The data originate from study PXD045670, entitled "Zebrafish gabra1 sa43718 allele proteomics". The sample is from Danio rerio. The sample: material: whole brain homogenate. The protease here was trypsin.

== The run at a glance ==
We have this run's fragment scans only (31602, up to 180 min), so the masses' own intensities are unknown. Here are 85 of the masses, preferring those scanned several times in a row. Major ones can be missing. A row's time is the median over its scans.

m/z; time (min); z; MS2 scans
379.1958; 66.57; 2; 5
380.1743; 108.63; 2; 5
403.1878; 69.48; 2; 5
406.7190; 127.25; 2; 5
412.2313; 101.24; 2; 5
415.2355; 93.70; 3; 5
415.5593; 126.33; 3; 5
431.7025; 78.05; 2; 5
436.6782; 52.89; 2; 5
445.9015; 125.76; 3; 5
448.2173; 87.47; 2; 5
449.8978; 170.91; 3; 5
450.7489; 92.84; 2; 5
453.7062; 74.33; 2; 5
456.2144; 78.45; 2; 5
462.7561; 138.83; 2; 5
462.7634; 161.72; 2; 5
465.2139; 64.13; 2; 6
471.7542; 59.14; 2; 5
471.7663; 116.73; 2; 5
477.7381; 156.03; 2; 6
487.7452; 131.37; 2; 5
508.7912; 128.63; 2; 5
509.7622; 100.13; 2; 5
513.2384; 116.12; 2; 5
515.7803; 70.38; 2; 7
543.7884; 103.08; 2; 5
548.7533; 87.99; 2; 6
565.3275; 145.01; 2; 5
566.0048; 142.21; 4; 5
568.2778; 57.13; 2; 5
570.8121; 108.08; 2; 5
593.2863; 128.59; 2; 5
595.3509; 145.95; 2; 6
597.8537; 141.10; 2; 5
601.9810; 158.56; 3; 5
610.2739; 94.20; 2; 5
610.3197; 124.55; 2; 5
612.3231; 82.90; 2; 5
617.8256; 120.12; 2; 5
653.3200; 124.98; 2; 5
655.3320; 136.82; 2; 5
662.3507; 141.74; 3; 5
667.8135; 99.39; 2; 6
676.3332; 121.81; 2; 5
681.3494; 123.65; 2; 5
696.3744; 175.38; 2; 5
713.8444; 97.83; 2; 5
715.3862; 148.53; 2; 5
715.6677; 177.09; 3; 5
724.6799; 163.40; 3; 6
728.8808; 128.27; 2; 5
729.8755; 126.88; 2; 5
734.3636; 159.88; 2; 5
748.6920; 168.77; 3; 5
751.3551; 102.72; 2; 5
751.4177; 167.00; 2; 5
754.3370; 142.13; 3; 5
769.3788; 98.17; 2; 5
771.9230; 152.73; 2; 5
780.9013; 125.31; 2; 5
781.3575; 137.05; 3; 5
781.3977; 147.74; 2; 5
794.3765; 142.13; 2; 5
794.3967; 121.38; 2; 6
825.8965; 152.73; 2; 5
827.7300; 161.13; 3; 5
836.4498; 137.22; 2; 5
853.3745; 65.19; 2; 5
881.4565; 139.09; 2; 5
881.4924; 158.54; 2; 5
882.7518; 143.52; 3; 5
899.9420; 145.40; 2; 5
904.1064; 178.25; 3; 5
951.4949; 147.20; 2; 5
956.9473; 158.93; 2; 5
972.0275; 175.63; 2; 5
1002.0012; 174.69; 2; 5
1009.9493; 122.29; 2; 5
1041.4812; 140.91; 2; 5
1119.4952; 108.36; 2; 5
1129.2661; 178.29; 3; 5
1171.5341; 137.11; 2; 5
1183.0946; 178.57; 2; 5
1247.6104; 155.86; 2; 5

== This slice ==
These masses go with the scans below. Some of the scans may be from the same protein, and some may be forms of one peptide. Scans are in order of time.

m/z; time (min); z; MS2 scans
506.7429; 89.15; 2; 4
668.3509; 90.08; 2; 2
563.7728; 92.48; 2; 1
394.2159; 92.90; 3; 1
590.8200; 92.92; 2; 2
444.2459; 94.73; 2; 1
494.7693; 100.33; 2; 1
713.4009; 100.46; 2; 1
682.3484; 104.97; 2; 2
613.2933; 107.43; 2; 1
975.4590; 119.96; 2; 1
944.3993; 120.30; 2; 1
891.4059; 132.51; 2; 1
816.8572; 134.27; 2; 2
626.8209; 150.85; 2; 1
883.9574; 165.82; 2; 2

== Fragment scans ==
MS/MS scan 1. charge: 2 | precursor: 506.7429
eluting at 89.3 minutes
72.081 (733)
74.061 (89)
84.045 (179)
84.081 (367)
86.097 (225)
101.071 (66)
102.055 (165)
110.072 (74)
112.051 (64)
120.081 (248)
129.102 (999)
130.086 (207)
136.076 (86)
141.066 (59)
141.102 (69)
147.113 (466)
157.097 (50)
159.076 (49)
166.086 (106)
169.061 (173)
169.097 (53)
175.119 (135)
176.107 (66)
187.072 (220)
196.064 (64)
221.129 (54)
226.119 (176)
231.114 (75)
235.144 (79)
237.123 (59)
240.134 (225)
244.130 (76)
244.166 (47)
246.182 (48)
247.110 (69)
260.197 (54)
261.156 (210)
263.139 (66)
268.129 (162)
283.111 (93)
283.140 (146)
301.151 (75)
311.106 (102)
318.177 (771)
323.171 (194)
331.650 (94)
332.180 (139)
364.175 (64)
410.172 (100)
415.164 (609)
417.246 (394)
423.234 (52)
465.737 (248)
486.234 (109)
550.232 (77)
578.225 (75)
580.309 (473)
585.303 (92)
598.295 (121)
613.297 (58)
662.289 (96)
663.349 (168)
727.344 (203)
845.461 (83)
Assignments:
147.113 → y1
261.156 → y2
318.177 → y3
417.246 → y4
580.309 → y5
727.344 → y6
364.175 → y6 2+
187.072 → b2
129.102 → y1-H2O
130.086 → y1-NH3
244.130 → y2-NH3
301.151 → y3-NH3
663.349 → y6-CH4SO
332.180 → y6-CH4SO 2+
169.061 → b2-H2O
268.129 → b3-H2O
415.164 → b4-H2O
578.225 → b5-H2O
102.055 → a1
159.076 → a2
157.097 → internal GV
235.144 → internal YV-CO
247.110 → internal VM[Oxidation]
263.139 → internal YV
283.111 → internal M[Oxidation]Y-CO
311.106 → internal M[Oxidation]Y
410.172 → internal VM[Oxidation]Y
72.081 → V immonium
84.045 → E-H2O immonium
84.081 → K-NH3 immonium
136.076 → Y immonium
Potential peptides: {"EGVM[Oxidation]YVGNK": 0.99}
Protein: Synuclein, gamma b (Breast cancer-specific protein 1) isoform X1 (sncgb, A0A8M9PWC8)

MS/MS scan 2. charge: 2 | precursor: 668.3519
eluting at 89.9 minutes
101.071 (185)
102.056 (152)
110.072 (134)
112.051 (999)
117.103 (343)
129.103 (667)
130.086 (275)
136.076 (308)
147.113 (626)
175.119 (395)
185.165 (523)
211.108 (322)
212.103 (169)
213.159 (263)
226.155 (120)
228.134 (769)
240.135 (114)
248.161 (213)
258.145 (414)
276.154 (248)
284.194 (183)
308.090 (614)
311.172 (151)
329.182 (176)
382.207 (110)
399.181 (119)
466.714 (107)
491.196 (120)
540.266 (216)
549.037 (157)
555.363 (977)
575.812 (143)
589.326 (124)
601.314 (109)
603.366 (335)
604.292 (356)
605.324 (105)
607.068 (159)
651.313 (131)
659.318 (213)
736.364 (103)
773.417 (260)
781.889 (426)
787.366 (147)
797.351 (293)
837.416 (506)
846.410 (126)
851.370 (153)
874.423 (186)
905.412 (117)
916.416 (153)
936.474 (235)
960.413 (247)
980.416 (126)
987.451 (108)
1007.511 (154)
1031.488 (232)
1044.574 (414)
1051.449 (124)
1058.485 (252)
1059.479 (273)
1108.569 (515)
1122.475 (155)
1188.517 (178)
Assignments:
147.113 → y1
248.161 → y2
589.326 → y5
736.364 → y6
837.416 → y7
936.474 → y8
1007.511 → y9
1108.569 → y10
228.134 → b2
329.182 → b3
129.103 → y1-H2O
130.086 → y1-NH3
773.417 → y7-CH4SO
1044.574 → y10-CH4SO
211.108 → b2-NH3
311.172 → b3-H2O
382.207 → b4-H2O
101.071 → Q immonium
Potential peptides: {"VQTAVTM[Oxidation]NQVTK": 0.99}
Protein: Charged multivesicular body protein 1b (chmp1b, Q7ZVB1)

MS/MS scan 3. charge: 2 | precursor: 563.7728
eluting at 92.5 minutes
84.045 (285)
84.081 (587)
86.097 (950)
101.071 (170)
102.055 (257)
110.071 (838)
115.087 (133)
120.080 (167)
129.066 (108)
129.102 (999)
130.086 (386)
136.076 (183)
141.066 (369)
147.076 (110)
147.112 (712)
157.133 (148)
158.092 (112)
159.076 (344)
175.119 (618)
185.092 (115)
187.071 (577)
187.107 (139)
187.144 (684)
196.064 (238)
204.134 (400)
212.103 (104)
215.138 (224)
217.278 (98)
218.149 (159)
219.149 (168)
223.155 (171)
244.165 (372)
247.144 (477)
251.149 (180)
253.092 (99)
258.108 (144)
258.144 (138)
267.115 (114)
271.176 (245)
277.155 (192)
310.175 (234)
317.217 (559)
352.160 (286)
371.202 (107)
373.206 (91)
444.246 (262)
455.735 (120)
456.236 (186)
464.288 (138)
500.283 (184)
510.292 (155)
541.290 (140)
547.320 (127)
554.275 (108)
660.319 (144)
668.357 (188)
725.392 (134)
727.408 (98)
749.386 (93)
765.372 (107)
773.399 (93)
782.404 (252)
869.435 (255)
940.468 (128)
Assignments:
147.112 → y1
310.175 → y2
510.292 → y4
668.357 → y6
782.404 → y7
869.435 → y8
940.468 → y9
187.071 → b2
258.108 → b3
129.102 → y1-H2O
130.086 → y1-NH3
765.372 → y7-NH3
159.076 → a2
84.081 → K-NH3 immonium
86.097 → L/I immonium
136.076 → Y immonium
Potential peptides: {"ADASNSASLYK": 0.99}
Protein: Macrophage-capping protein (capgb, A0A8M9PW43)

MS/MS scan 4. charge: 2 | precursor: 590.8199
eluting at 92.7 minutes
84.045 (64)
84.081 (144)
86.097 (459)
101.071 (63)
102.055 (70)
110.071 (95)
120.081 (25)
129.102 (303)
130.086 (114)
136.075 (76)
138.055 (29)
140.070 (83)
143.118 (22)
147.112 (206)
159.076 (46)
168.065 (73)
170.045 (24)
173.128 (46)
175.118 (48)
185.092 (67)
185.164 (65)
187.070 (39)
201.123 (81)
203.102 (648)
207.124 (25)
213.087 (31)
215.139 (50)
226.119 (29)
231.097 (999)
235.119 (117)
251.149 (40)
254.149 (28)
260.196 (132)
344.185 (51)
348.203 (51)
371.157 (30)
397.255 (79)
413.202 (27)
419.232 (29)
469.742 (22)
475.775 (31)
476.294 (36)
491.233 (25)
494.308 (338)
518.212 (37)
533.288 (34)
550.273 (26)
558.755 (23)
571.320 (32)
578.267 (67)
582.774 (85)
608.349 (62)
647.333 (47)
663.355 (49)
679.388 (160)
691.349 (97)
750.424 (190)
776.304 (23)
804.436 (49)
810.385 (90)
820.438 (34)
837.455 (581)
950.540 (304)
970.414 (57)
Assignments:
147.112 → y1
260.196 → y2
397.255 → y3
494.308 → y4
608.349 → y5
679.388 → y6
750.424 → y7
837.455 → y8
419.232 → y8 2+
950.540 → y9
475.775 → y9 2+
231.097 → b2
344.185 → b3
129.102 → y1-H2O
130.086 → y1-NH3
476.294 → y4-H2O
213.087 → b2-H2O
413.202 → b4-H2O
203.102 → a2
159.076 → internal SA
173.128 → internal IS-CO
201.123 → internal IS
207.124 → internal PH-CO
235.119 → internal PH
251.149 → internal HL
348.203 → internal PHL
84.045 → E-H2O immonium
84.081 → K-NH3 immonium
86.097 → L/I immonium
102.055 → E immonium
110.071 → H immonium
Potential peptides: {"TEISAANPHLK": 0.99}
Protein: GrpE protein homolog (grpel1, Q32PS5)

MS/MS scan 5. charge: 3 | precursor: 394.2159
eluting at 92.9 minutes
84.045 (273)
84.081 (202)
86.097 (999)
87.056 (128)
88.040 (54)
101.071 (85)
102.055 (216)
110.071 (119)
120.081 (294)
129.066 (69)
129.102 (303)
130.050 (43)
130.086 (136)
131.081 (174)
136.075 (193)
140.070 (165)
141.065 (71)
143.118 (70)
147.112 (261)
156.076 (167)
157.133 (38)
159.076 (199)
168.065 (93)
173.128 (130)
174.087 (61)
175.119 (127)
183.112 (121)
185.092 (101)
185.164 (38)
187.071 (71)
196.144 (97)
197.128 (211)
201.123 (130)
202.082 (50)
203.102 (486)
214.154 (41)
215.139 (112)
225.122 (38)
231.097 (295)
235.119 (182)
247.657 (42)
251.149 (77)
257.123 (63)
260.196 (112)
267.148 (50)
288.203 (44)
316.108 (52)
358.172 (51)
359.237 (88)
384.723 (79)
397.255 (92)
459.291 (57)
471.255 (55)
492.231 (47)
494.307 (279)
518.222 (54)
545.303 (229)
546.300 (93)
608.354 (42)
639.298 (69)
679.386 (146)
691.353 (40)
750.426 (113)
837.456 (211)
Same neutral mass as scan 4, at another charge and at about the same time. Shared peaks include scan 4's y1, y2, y3, y4, y5, y6, y7 and y8.
Assignments:
147.112 → y1
260.196 → y2
397.255 → y3
494.307 → y4
247.657 → y4 2+
608.354 → y5
679.386 → y6
750.426 → y7
837.456 → y8
231.097 → b2
129.102 → y1-H2O
130.086 → y1-NH3
203.102 → a2
257.123 → internal AAN
84.045 → E-H2O immonium
84.081 → K-NH3 immonium
86.097 → L/I immonium
87.056 → N immonium
102.055 → E immonium
110.071 → H immonium
Potential peptides: {"TEISAANPHLK": 0.99}
Protein: GrpE protein homolog (grpel1, Q32PS5)

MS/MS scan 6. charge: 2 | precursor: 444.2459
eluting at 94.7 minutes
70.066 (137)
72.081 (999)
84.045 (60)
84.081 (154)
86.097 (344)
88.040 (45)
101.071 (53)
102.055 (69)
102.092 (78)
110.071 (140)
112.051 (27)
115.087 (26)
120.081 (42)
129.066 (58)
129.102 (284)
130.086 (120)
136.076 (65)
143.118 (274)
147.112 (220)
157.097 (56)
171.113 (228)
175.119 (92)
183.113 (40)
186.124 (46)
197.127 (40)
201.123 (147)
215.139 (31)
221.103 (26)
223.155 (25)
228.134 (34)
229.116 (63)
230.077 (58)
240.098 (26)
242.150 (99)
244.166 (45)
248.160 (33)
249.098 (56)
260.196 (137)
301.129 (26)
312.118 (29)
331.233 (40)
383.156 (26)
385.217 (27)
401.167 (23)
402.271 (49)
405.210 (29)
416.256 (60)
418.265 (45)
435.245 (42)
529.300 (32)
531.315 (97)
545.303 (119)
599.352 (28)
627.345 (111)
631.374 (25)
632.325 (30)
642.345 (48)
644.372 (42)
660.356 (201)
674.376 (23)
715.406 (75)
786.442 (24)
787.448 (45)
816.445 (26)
Assignments:
147.112 → y1
260.196 → y2
331.233 → y3
402.271 → y4
531.315 → y5
660.356 → y6
816.445 → y8
129.066 → b2
228.134 → b3
129.102 → y1-H2O
130.086 → y1-NH3
642.345 → y6-H2O
101.071 → a2
157.097 → internal GV
201.123 → internal VE-CO
229.116 → internal VE
401.167 → internal EEAA
72.081 → V immonium
84.045 → E-H2O immonium
84.081 → K-NH3 immonium
86.097 → L/I immonium
102.055 → E immonium
Potential peptides: {"AGVEEAALK": 0.99}
Protein: Synuclein, gamma b (Breast cancer-specific protein 1) isoform X1 (sncgb, A0A8M9PWC8)
Probably mixed in: VAAVEAVAR/2 at m/z 443.26, with b2 171.113, y1 175.119, b3 242.150, y5 545.303, y6 644.372, y7 715.406, y8 786.442

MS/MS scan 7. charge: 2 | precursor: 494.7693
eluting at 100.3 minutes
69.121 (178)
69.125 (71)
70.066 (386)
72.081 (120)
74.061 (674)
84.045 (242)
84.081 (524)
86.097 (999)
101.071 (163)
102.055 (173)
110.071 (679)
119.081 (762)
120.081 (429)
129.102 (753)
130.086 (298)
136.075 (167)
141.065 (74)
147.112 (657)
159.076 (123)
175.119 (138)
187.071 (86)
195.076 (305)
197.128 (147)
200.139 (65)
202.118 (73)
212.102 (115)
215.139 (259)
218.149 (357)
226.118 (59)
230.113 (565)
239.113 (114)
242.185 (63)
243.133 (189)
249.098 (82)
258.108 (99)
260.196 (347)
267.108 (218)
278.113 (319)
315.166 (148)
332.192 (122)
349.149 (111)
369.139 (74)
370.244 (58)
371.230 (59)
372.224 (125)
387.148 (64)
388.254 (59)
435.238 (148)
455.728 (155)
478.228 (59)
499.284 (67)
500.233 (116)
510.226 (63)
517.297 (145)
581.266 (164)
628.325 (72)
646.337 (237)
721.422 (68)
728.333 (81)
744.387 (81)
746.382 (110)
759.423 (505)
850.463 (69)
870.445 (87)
Assignments:
147.112 → y1
260.196 → y2
388.254 → y3
517.297 → y4
646.337 → y5
759.423 → y6
230.113 → b2
129.102 → y1-H2O
130.086 → y1-NH3
242.185 → y2-H2O
370.244 → y3-H2O
371.230 → y3-NH3
499.284 → y4-H2O
628.325 → y5-H2O
435.238 → y7-H2O 2+
212.102 → b2-H2O
74.061 → a1
202.118 → a2
369.139 → internal EEQ-H2O
387.148 → internal EEQ
500.233 → internal QLEE
84.045 → E-H2O immonium
84.081 → K-NH3 immonium
86.097 → L/I immonium
101.071 → Q immonium
102.055 → E immonium
Potential peptides: {"TQLEEQLK": 0.99}
Protein: GrpE protein homolog (grpel1, Q32PS5)

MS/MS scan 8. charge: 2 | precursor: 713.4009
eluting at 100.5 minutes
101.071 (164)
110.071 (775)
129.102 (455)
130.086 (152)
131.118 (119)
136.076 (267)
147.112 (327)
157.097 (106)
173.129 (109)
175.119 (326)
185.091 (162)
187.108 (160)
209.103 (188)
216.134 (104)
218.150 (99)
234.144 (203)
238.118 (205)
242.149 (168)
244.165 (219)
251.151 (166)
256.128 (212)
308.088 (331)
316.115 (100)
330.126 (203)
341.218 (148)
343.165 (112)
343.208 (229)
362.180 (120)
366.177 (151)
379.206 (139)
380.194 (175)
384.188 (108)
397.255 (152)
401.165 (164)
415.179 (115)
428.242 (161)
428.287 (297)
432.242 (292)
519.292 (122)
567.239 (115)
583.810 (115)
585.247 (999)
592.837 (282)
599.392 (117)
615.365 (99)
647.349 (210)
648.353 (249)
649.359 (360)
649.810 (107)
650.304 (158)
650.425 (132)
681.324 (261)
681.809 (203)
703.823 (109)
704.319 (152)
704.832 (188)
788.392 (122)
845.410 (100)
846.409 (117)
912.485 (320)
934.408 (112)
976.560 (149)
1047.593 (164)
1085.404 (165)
Assignments:
147.112 → y1
397.255 → y3
432.242 → y7 2+
976.560 → y8
1047.593 → y9
592.837 → y10 2+
242.149 → b2
379.206 → b3
583.810 → b10 2+
129.102 → y1-H2O
130.086 → y1-NH3
648.353 → y11-NH3 2+
362.180 → b3-NH3
101.071 → Q immonium
110.071 → H immonium
Potential peptides: {"IQHALESIHHLK": 0.99}
Protein: DmX-like protein 2 (dmxl2, U5U756)

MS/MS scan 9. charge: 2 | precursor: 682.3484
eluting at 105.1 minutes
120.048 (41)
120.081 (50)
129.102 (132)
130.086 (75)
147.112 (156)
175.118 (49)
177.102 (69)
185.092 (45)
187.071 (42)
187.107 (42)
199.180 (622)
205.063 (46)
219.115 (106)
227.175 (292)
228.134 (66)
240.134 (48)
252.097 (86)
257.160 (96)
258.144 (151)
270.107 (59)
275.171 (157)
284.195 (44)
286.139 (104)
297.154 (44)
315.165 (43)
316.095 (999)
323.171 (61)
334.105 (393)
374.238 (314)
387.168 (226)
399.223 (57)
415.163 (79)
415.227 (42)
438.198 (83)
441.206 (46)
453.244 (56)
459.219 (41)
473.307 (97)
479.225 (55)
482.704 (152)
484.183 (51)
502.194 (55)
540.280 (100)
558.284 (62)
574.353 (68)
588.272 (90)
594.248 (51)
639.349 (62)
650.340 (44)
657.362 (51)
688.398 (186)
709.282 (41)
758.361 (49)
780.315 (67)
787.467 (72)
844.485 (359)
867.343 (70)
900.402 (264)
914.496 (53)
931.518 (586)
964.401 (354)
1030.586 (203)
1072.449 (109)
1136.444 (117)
Assignments:
147.112 → y1
275.171 → y2
374.238 → y3
473.307 → y4
574.353 → y5
688.398 → y6
787.467 → y7
844.485 → y8
931.518 → y9
1030.586 → y10
187.071 → b2
334.105 → b3
129.102 → y1-H2O
130.086 → y1-NH3
257.160 → y2-H2O
258.144 → y2-NH3
914.496 → y9-NH3
270.107 → b3-CH4SO
316.095 → b3-H2O
415.163 → b4-H2O
502.194 → b5-H2O
187.107 → internal VS
205.063 → internal GM[Oxidation]
228.134 → internal VQ
297.154 → internal VNT-H2O
315.165 → internal VNT
Potential peptides: {"EGM[Oxidation]VSGVNTVVQK": 0.99}
Protein: Synuclein, gamma b (Breast cancer-specific protein 1) isoform X1 (sncgb, A0A8M9PWC8)
Probably mixed in: ILGDPSADDM[Oxidation]ANK/2 at m/z 681.81, with b2 227.175, b3 284.195, b4 399.223, y4 479.225, y6 709.282, y7 780.315, y8 867.343, y9 964.401, y11 1136.444

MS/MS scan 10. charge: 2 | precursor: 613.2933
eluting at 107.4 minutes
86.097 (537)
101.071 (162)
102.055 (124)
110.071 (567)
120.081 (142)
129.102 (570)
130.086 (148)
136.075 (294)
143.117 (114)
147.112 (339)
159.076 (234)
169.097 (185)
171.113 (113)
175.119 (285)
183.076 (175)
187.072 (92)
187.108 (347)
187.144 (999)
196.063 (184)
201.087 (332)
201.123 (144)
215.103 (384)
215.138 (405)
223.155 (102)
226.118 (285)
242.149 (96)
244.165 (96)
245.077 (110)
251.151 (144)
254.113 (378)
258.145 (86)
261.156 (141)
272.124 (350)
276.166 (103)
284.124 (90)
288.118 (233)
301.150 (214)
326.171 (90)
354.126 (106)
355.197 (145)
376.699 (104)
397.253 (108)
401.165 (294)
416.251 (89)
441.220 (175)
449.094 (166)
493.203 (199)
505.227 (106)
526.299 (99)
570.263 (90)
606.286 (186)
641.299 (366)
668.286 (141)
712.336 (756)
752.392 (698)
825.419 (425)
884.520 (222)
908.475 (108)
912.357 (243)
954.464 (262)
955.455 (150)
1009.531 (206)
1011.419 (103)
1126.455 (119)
Assignments:
175.119 → y1
441.220 → y3
570.263 → y4
641.299 → y5
712.336 → y6
825.419 → y7
954.464 → y8
201.087 → b2
272.124 → b3
401.165 → b4
183.076 → b2-H2O
254.113 → b3-H2O
288.118 → internal SAE
86.097 → L/I immonium
102.055 → E immonium
110.071 → H immonium
Potential peptides: {"[Acetyl]-ASAEIAAEHER": 0.99}
Protein: Exocyst complex component 6B isoform X1 (exoc6b, A0AC58G0F1)

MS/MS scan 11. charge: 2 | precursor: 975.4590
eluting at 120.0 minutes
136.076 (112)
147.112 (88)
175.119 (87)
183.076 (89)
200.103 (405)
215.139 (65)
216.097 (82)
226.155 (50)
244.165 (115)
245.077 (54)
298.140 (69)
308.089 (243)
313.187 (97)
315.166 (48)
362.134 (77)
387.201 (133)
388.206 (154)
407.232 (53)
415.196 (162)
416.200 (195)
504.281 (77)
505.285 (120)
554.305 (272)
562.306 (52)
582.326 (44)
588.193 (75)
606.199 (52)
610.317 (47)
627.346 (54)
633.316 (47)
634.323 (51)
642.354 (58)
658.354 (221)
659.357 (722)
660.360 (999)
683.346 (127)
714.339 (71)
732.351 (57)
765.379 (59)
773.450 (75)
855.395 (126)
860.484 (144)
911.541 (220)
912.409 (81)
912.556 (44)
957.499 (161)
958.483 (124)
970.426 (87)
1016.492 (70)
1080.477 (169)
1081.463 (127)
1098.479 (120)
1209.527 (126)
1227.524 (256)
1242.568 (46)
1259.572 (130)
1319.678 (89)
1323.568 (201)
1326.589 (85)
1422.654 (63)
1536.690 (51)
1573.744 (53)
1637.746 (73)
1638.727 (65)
Assignments:
147.112 → y1
407.232 → y3
765.379 → y6
1080.477 → y9
1209.527 → y10
1323.568 → y11
1536.690 → y13
200.103 → b2
313.187 → b3
627.346 → b6
1016.492 → y9-CH4SO
1259.572 → y11-CH4SO
183.076 → b2-NH3
610.317 → b6-NH3
Potential peptides: {"AQITNVNEGEETQEM[Oxidation]LK": 0.99}
Protein: Macrophage-capping protein (capgb, A0A8M9PW43)

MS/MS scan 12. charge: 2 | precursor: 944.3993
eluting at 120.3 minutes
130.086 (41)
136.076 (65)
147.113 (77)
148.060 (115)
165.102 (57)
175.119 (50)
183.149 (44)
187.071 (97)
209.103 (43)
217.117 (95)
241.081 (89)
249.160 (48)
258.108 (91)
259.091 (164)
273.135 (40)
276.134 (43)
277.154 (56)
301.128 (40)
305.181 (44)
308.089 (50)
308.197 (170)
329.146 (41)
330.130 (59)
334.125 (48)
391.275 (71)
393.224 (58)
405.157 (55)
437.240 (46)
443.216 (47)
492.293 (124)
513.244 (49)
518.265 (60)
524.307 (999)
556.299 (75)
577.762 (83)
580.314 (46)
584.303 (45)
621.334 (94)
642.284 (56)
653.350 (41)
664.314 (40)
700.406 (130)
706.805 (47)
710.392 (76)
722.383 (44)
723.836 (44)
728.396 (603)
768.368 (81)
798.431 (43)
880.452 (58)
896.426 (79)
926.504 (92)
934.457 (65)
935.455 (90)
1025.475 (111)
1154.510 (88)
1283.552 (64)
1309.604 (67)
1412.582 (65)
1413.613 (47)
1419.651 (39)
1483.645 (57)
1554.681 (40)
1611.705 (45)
Assignments:
148.060 → y1
334.125 → y3
405.157 → y4
209.103 → b2
393.224 → b4
492.293 → b5
621.334 → b6
768.368 → b7
896.426 → b8
1025.475 → b9
513.244 → b9 2+
1154.510 → b10
577.762 → b10 2+
1283.552 → b11
642.284 → b11 2+
1412.582 → b12
706.805 → b12 2+
1483.645 → b13
1554.681 → b14
1611.705 → b15
259.091 → y2-H2O
258.108 → internal AGE
329.146 → internal EAAG
330.130 → internal EEA
Potential peptides: {"HAALVEM[Oxidation]QEEEEAAGEE": 0.99}
Protein: Methylcrotonoyl-CoA carboxylase subunit alpha, mitochondrial (mccc1, A0A0R4IH35)
Probably mixed in: YLYHSSSNPDAAFQSAK/2 at m/z 943.44, with y1 147.113, b2 277.154, y3 305.181, y7 722.383, y9 934.457, y13 1309.604

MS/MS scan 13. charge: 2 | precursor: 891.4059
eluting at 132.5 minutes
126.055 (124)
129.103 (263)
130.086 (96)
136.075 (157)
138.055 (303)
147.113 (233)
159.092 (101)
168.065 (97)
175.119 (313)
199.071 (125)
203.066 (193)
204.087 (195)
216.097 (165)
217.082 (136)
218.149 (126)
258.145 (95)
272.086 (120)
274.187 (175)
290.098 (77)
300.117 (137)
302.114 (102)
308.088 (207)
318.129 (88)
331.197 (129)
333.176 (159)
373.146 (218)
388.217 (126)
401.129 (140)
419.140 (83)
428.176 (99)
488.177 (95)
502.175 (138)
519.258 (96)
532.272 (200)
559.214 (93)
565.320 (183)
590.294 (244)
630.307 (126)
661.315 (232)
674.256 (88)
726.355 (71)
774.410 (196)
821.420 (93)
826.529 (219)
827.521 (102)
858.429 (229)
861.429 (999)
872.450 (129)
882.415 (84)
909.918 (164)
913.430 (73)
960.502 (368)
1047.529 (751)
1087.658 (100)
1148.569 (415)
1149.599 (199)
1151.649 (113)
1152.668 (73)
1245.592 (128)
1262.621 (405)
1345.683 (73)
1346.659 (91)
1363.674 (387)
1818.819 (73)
Assignments:
175.119 → y1
274.187 → y2
532.272 → y4
661.315 → y5
861.429 → y7
960.502 → y8
1047.529 → y9
1148.569 → y10
1262.621 → y11
1363.674 → y12
203.066 → b2
290.098 → b3
419.140 → b4
1245.592 → y11-NH3
272.086 → b3-H2O
401.129 → b4-H2O
502.175 → b5-H2O
199.071 → internal SE-H2O
216.097 → internal TN
217.082 → internal SE
300.117 → internal SET-H2O
318.129 → internal SET
Potential peptides: {"SDSETNTSVSLEEEVR": 0.99}
Protein: RNA-binding protein, mRNA-processing factor 2a (rbpms2a, Q6DH13)

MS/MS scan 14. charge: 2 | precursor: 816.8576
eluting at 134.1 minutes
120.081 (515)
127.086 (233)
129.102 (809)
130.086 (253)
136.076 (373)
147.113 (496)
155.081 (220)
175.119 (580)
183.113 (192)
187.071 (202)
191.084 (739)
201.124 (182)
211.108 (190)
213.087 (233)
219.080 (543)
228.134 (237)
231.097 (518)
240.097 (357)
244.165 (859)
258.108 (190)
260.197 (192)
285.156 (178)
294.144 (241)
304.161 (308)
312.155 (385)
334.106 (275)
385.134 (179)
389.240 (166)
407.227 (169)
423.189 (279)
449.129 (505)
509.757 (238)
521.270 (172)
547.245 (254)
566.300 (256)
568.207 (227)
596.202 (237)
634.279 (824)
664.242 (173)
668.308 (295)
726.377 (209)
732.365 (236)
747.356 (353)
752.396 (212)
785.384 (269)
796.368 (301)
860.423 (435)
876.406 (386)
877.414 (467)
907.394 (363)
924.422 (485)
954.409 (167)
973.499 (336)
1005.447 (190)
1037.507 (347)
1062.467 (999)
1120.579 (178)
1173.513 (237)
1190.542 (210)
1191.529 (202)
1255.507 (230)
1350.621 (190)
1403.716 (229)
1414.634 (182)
Assignments:
147.113 → y1
244.165 → y2
407.227 → y3
521.270 → y4
668.308 → y5
796.368 → y6
924.422 → y7
1037.507 → y8
1414.634 → y11
219.080 → b2
334.106 → b3
449.129 → b4
596.202 → b5
129.102 → y1-H2O
130.086 → y1-NH3
732.365 → y6-CH4SO
860.423 → y7-CH4SO
907.394 → y7-NH3
1120.579 → y9-CH4SO
155.081 → b2-CH4SO
385.134 → b4-CH4SO
191.084 → a2
568.207 → a5
120.081 → F immonium
136.076 → Y immonium
Potential peptides: {"M[Oxidation]ADDFIQQM[Oxidation]NYPK": 0.99}
Protein: Macrophage-capping protein (capgb, A0A8M9PW43)

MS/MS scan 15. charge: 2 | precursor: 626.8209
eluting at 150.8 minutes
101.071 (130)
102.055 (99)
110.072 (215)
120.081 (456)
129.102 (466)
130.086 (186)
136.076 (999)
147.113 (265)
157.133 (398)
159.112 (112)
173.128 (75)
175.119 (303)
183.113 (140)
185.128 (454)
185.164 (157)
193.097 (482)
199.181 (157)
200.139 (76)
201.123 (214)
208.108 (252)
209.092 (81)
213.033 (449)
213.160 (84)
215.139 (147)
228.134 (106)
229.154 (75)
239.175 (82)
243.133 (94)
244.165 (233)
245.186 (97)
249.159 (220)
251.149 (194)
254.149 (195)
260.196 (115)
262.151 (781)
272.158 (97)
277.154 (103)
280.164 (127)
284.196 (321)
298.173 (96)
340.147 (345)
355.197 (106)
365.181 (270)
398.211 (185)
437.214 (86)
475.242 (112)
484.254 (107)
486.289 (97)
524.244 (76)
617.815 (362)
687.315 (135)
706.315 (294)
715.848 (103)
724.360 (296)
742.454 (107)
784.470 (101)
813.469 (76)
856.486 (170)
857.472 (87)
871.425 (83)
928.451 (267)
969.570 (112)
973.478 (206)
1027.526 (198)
Assignments:
175.119 → y1
262.151 → y2
524.244 → y4
724.360 → y6
871.425 → y7
928.451 → y8
1027.526 → y9
208.108 → b2-H2O
209.092 → b2-NH3
365.181 → b4-NH3
973.478 → b9-H2O
101.071 → a1
617.815 → precursor-H2O 2+
254.149 → internal PVG
120.081 → F immonium
Potential peptides: {"QPVGFVTFDSR": 0.99}
Protein: RNA-binding protein, mRNA-processing factor 2a (rbpms2a, Q6DH13)

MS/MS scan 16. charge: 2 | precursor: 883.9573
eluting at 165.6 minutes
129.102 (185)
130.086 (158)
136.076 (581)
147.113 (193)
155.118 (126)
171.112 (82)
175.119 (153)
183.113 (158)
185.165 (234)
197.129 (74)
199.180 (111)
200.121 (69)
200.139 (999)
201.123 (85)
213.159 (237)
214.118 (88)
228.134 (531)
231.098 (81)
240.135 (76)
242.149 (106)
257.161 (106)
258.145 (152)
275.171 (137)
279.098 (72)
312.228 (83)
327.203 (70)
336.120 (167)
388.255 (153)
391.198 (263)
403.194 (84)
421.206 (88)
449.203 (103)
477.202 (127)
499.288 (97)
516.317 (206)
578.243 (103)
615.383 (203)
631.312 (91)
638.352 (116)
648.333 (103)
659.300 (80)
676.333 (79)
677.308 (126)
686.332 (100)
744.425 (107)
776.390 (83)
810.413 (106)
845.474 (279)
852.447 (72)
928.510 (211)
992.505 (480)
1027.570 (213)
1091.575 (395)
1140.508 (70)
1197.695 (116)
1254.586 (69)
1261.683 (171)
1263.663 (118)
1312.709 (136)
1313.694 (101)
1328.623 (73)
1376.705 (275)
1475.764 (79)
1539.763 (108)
Assignments:
147.113 → y1
275.171 → y2
388.255 → y3
516.317 → y4
615.383 → y5
744.425 → y6
845.474 → y7
992.505 → y8
1091.575 → y9
1261.683 → y11
1376.705 → y12
1539.763 → y13
228.134 → b2
391.198 → b3
676.333 → b6
129.102 → y1-H2O
130.086 → y1-NH3
257.161 → y2-H2O
258.145 → y2-NH3
499.288 → y4-NH3
928.510 → y8-CH4SO
1312.709 → y12-CH4SO
1475.764 → y13-CH4SO
659.300 → b6-NH3
200.139 → a2
648.333 → a6
171.112 → internal GL
185.165 → internal LV-CO
213.159 → internal LV
231.098 → internal TE
242.149 → internal QI
279.098 → internal YD
336.120 → internal YDG
449.203 → internal LYDG
477.202 → internal VM[Oxidation]TE
136.076 → Y immonium
Potential peptides: {"NLYDGLVM[Oxidation]TEVQIQK": 0.99}
Protein: GrpE protein homolog (grpel1, Q32PS5)

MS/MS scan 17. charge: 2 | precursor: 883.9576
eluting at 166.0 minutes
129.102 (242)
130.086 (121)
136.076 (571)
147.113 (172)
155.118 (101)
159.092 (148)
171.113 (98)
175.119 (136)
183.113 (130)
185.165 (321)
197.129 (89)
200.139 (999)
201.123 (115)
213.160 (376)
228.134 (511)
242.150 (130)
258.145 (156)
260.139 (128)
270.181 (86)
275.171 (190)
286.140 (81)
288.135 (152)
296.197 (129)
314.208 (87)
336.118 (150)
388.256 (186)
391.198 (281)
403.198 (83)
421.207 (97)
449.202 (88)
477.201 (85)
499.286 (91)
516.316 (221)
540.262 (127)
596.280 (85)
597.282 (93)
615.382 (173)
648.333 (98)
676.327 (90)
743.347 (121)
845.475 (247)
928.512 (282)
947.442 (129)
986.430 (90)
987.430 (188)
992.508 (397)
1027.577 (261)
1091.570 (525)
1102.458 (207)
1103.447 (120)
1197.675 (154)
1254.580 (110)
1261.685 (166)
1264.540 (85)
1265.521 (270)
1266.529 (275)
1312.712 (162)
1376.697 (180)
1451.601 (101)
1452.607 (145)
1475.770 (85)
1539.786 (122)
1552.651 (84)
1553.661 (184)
Same precursor as scan 16 and at about the same time. Recurring here: scan 16's y4, y5, y7, y8, y9, y11, y12 and y13.
Assignments:
147.113 → y1
275.171 → y2
388.256 → y3
516.316 → y4
615.382 → y5
845.475 → y7
992.508 → y8
1091.570 → y9
1261.685 → y11
1376.697 → y12
1539.786 → y13
228.134 → b2
391.198 → b3
676.327 → b6
129.102 → y1-H2O
130.086 → y1-NH3
258.145 → y2-NH3
499.286 → y4-NH3
928.512 → y8-CH4SO
1027.577 → y9-CH4SO
1312.712 → y12-CH4SO
1475.770 → y13-CH4SO
200.139 → a2
648.333 → a6
171.113 → internal GL
242.150 → internal QI
270.181 → internal GLV
286.140 → internal DGL
336.118 → internal YDG
449.202 → internal LYDG
477.201 → internal VM[Oxidation]TE
136.076 → Y immonium
Potential peptides: {"NLYDGLVM[Oxidation]TEVQIQK": 0.99}
Protein: GrpE protein homolog (grpel1, Q32PS5)
Probably mixed in: LVTWYDNEFGYSNR/2 at m/z 882.41, with y1 175.119, b2 213.160, b3 314.208, y5 596.280, y6 743.347, y8 986.430

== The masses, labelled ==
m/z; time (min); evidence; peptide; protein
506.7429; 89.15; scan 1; EGVM[Oxidation]YVGNK; sncgb
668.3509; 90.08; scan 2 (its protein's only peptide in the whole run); VQTAVTM[Oxidation]NQVTK; chmp1b (rests on one peptide)
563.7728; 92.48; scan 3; ADASNSASLYK; capgb
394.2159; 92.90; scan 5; TEISAANPHLK; grpel1
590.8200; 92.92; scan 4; TEISAANPHLK; grpel1
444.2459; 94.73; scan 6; AGVEEAALK; sncgb
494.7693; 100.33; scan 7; TQLEEQLK; grpel1
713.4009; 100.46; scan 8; IQHALESIHHLK; dmxl2
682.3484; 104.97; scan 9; EGM[Oxidation]VSGVNTVVQK; sncgb
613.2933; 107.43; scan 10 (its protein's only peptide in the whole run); [Acetyl]-ASAEIAAEHER; exoc6b (rests on one peptide)
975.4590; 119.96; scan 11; AQITNVNEGEETQEM[Oxidation]LK; capgb
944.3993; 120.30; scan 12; HAALVEM[Oxidation]QEEEEAAGEE; mccc1
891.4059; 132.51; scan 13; SDSETNTSVSLEEEVR; rbpms2a
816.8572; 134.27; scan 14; M[Oxidation]ADDFIQQM[Oxidation]NYPK; capgb
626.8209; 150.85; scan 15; QPVGFVTFDSR; rbpms2a
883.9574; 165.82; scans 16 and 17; NLYDGLVM[Oxidation]TEVQIQK; grpel1

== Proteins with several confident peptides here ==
- Scans 1, 6 and 9: 3 peptides of Synuclein, gamma b (Breast cancer-specific protein 1) isoform X1 (sncgb, A0A8M9PWC8). These scans cover residues 24-32, 35-43 and 46-58 of its 120 residues.
- Scans 3, 11 and 14: 3 peptides of Macrophage-capping protein (capgb, A0A8M9PW43). These scans cover residues 221-237, 256-266 and 325-337 of its 362 residues.
- Scans 4, 5, 7, 16 and 17: 3 peptides of GrpE protein homolog (grpel1, Q32PS5). These scans cover residues 65-72 and 128-153 of its 217 residues.
- Scans 13 and 15: 2 peptides of RNA-binding protein, mRNA-processing factor 2a (rbpms2a, Q6DH13). These scans cover residues 5-20 and 57-67 of its 199 residues.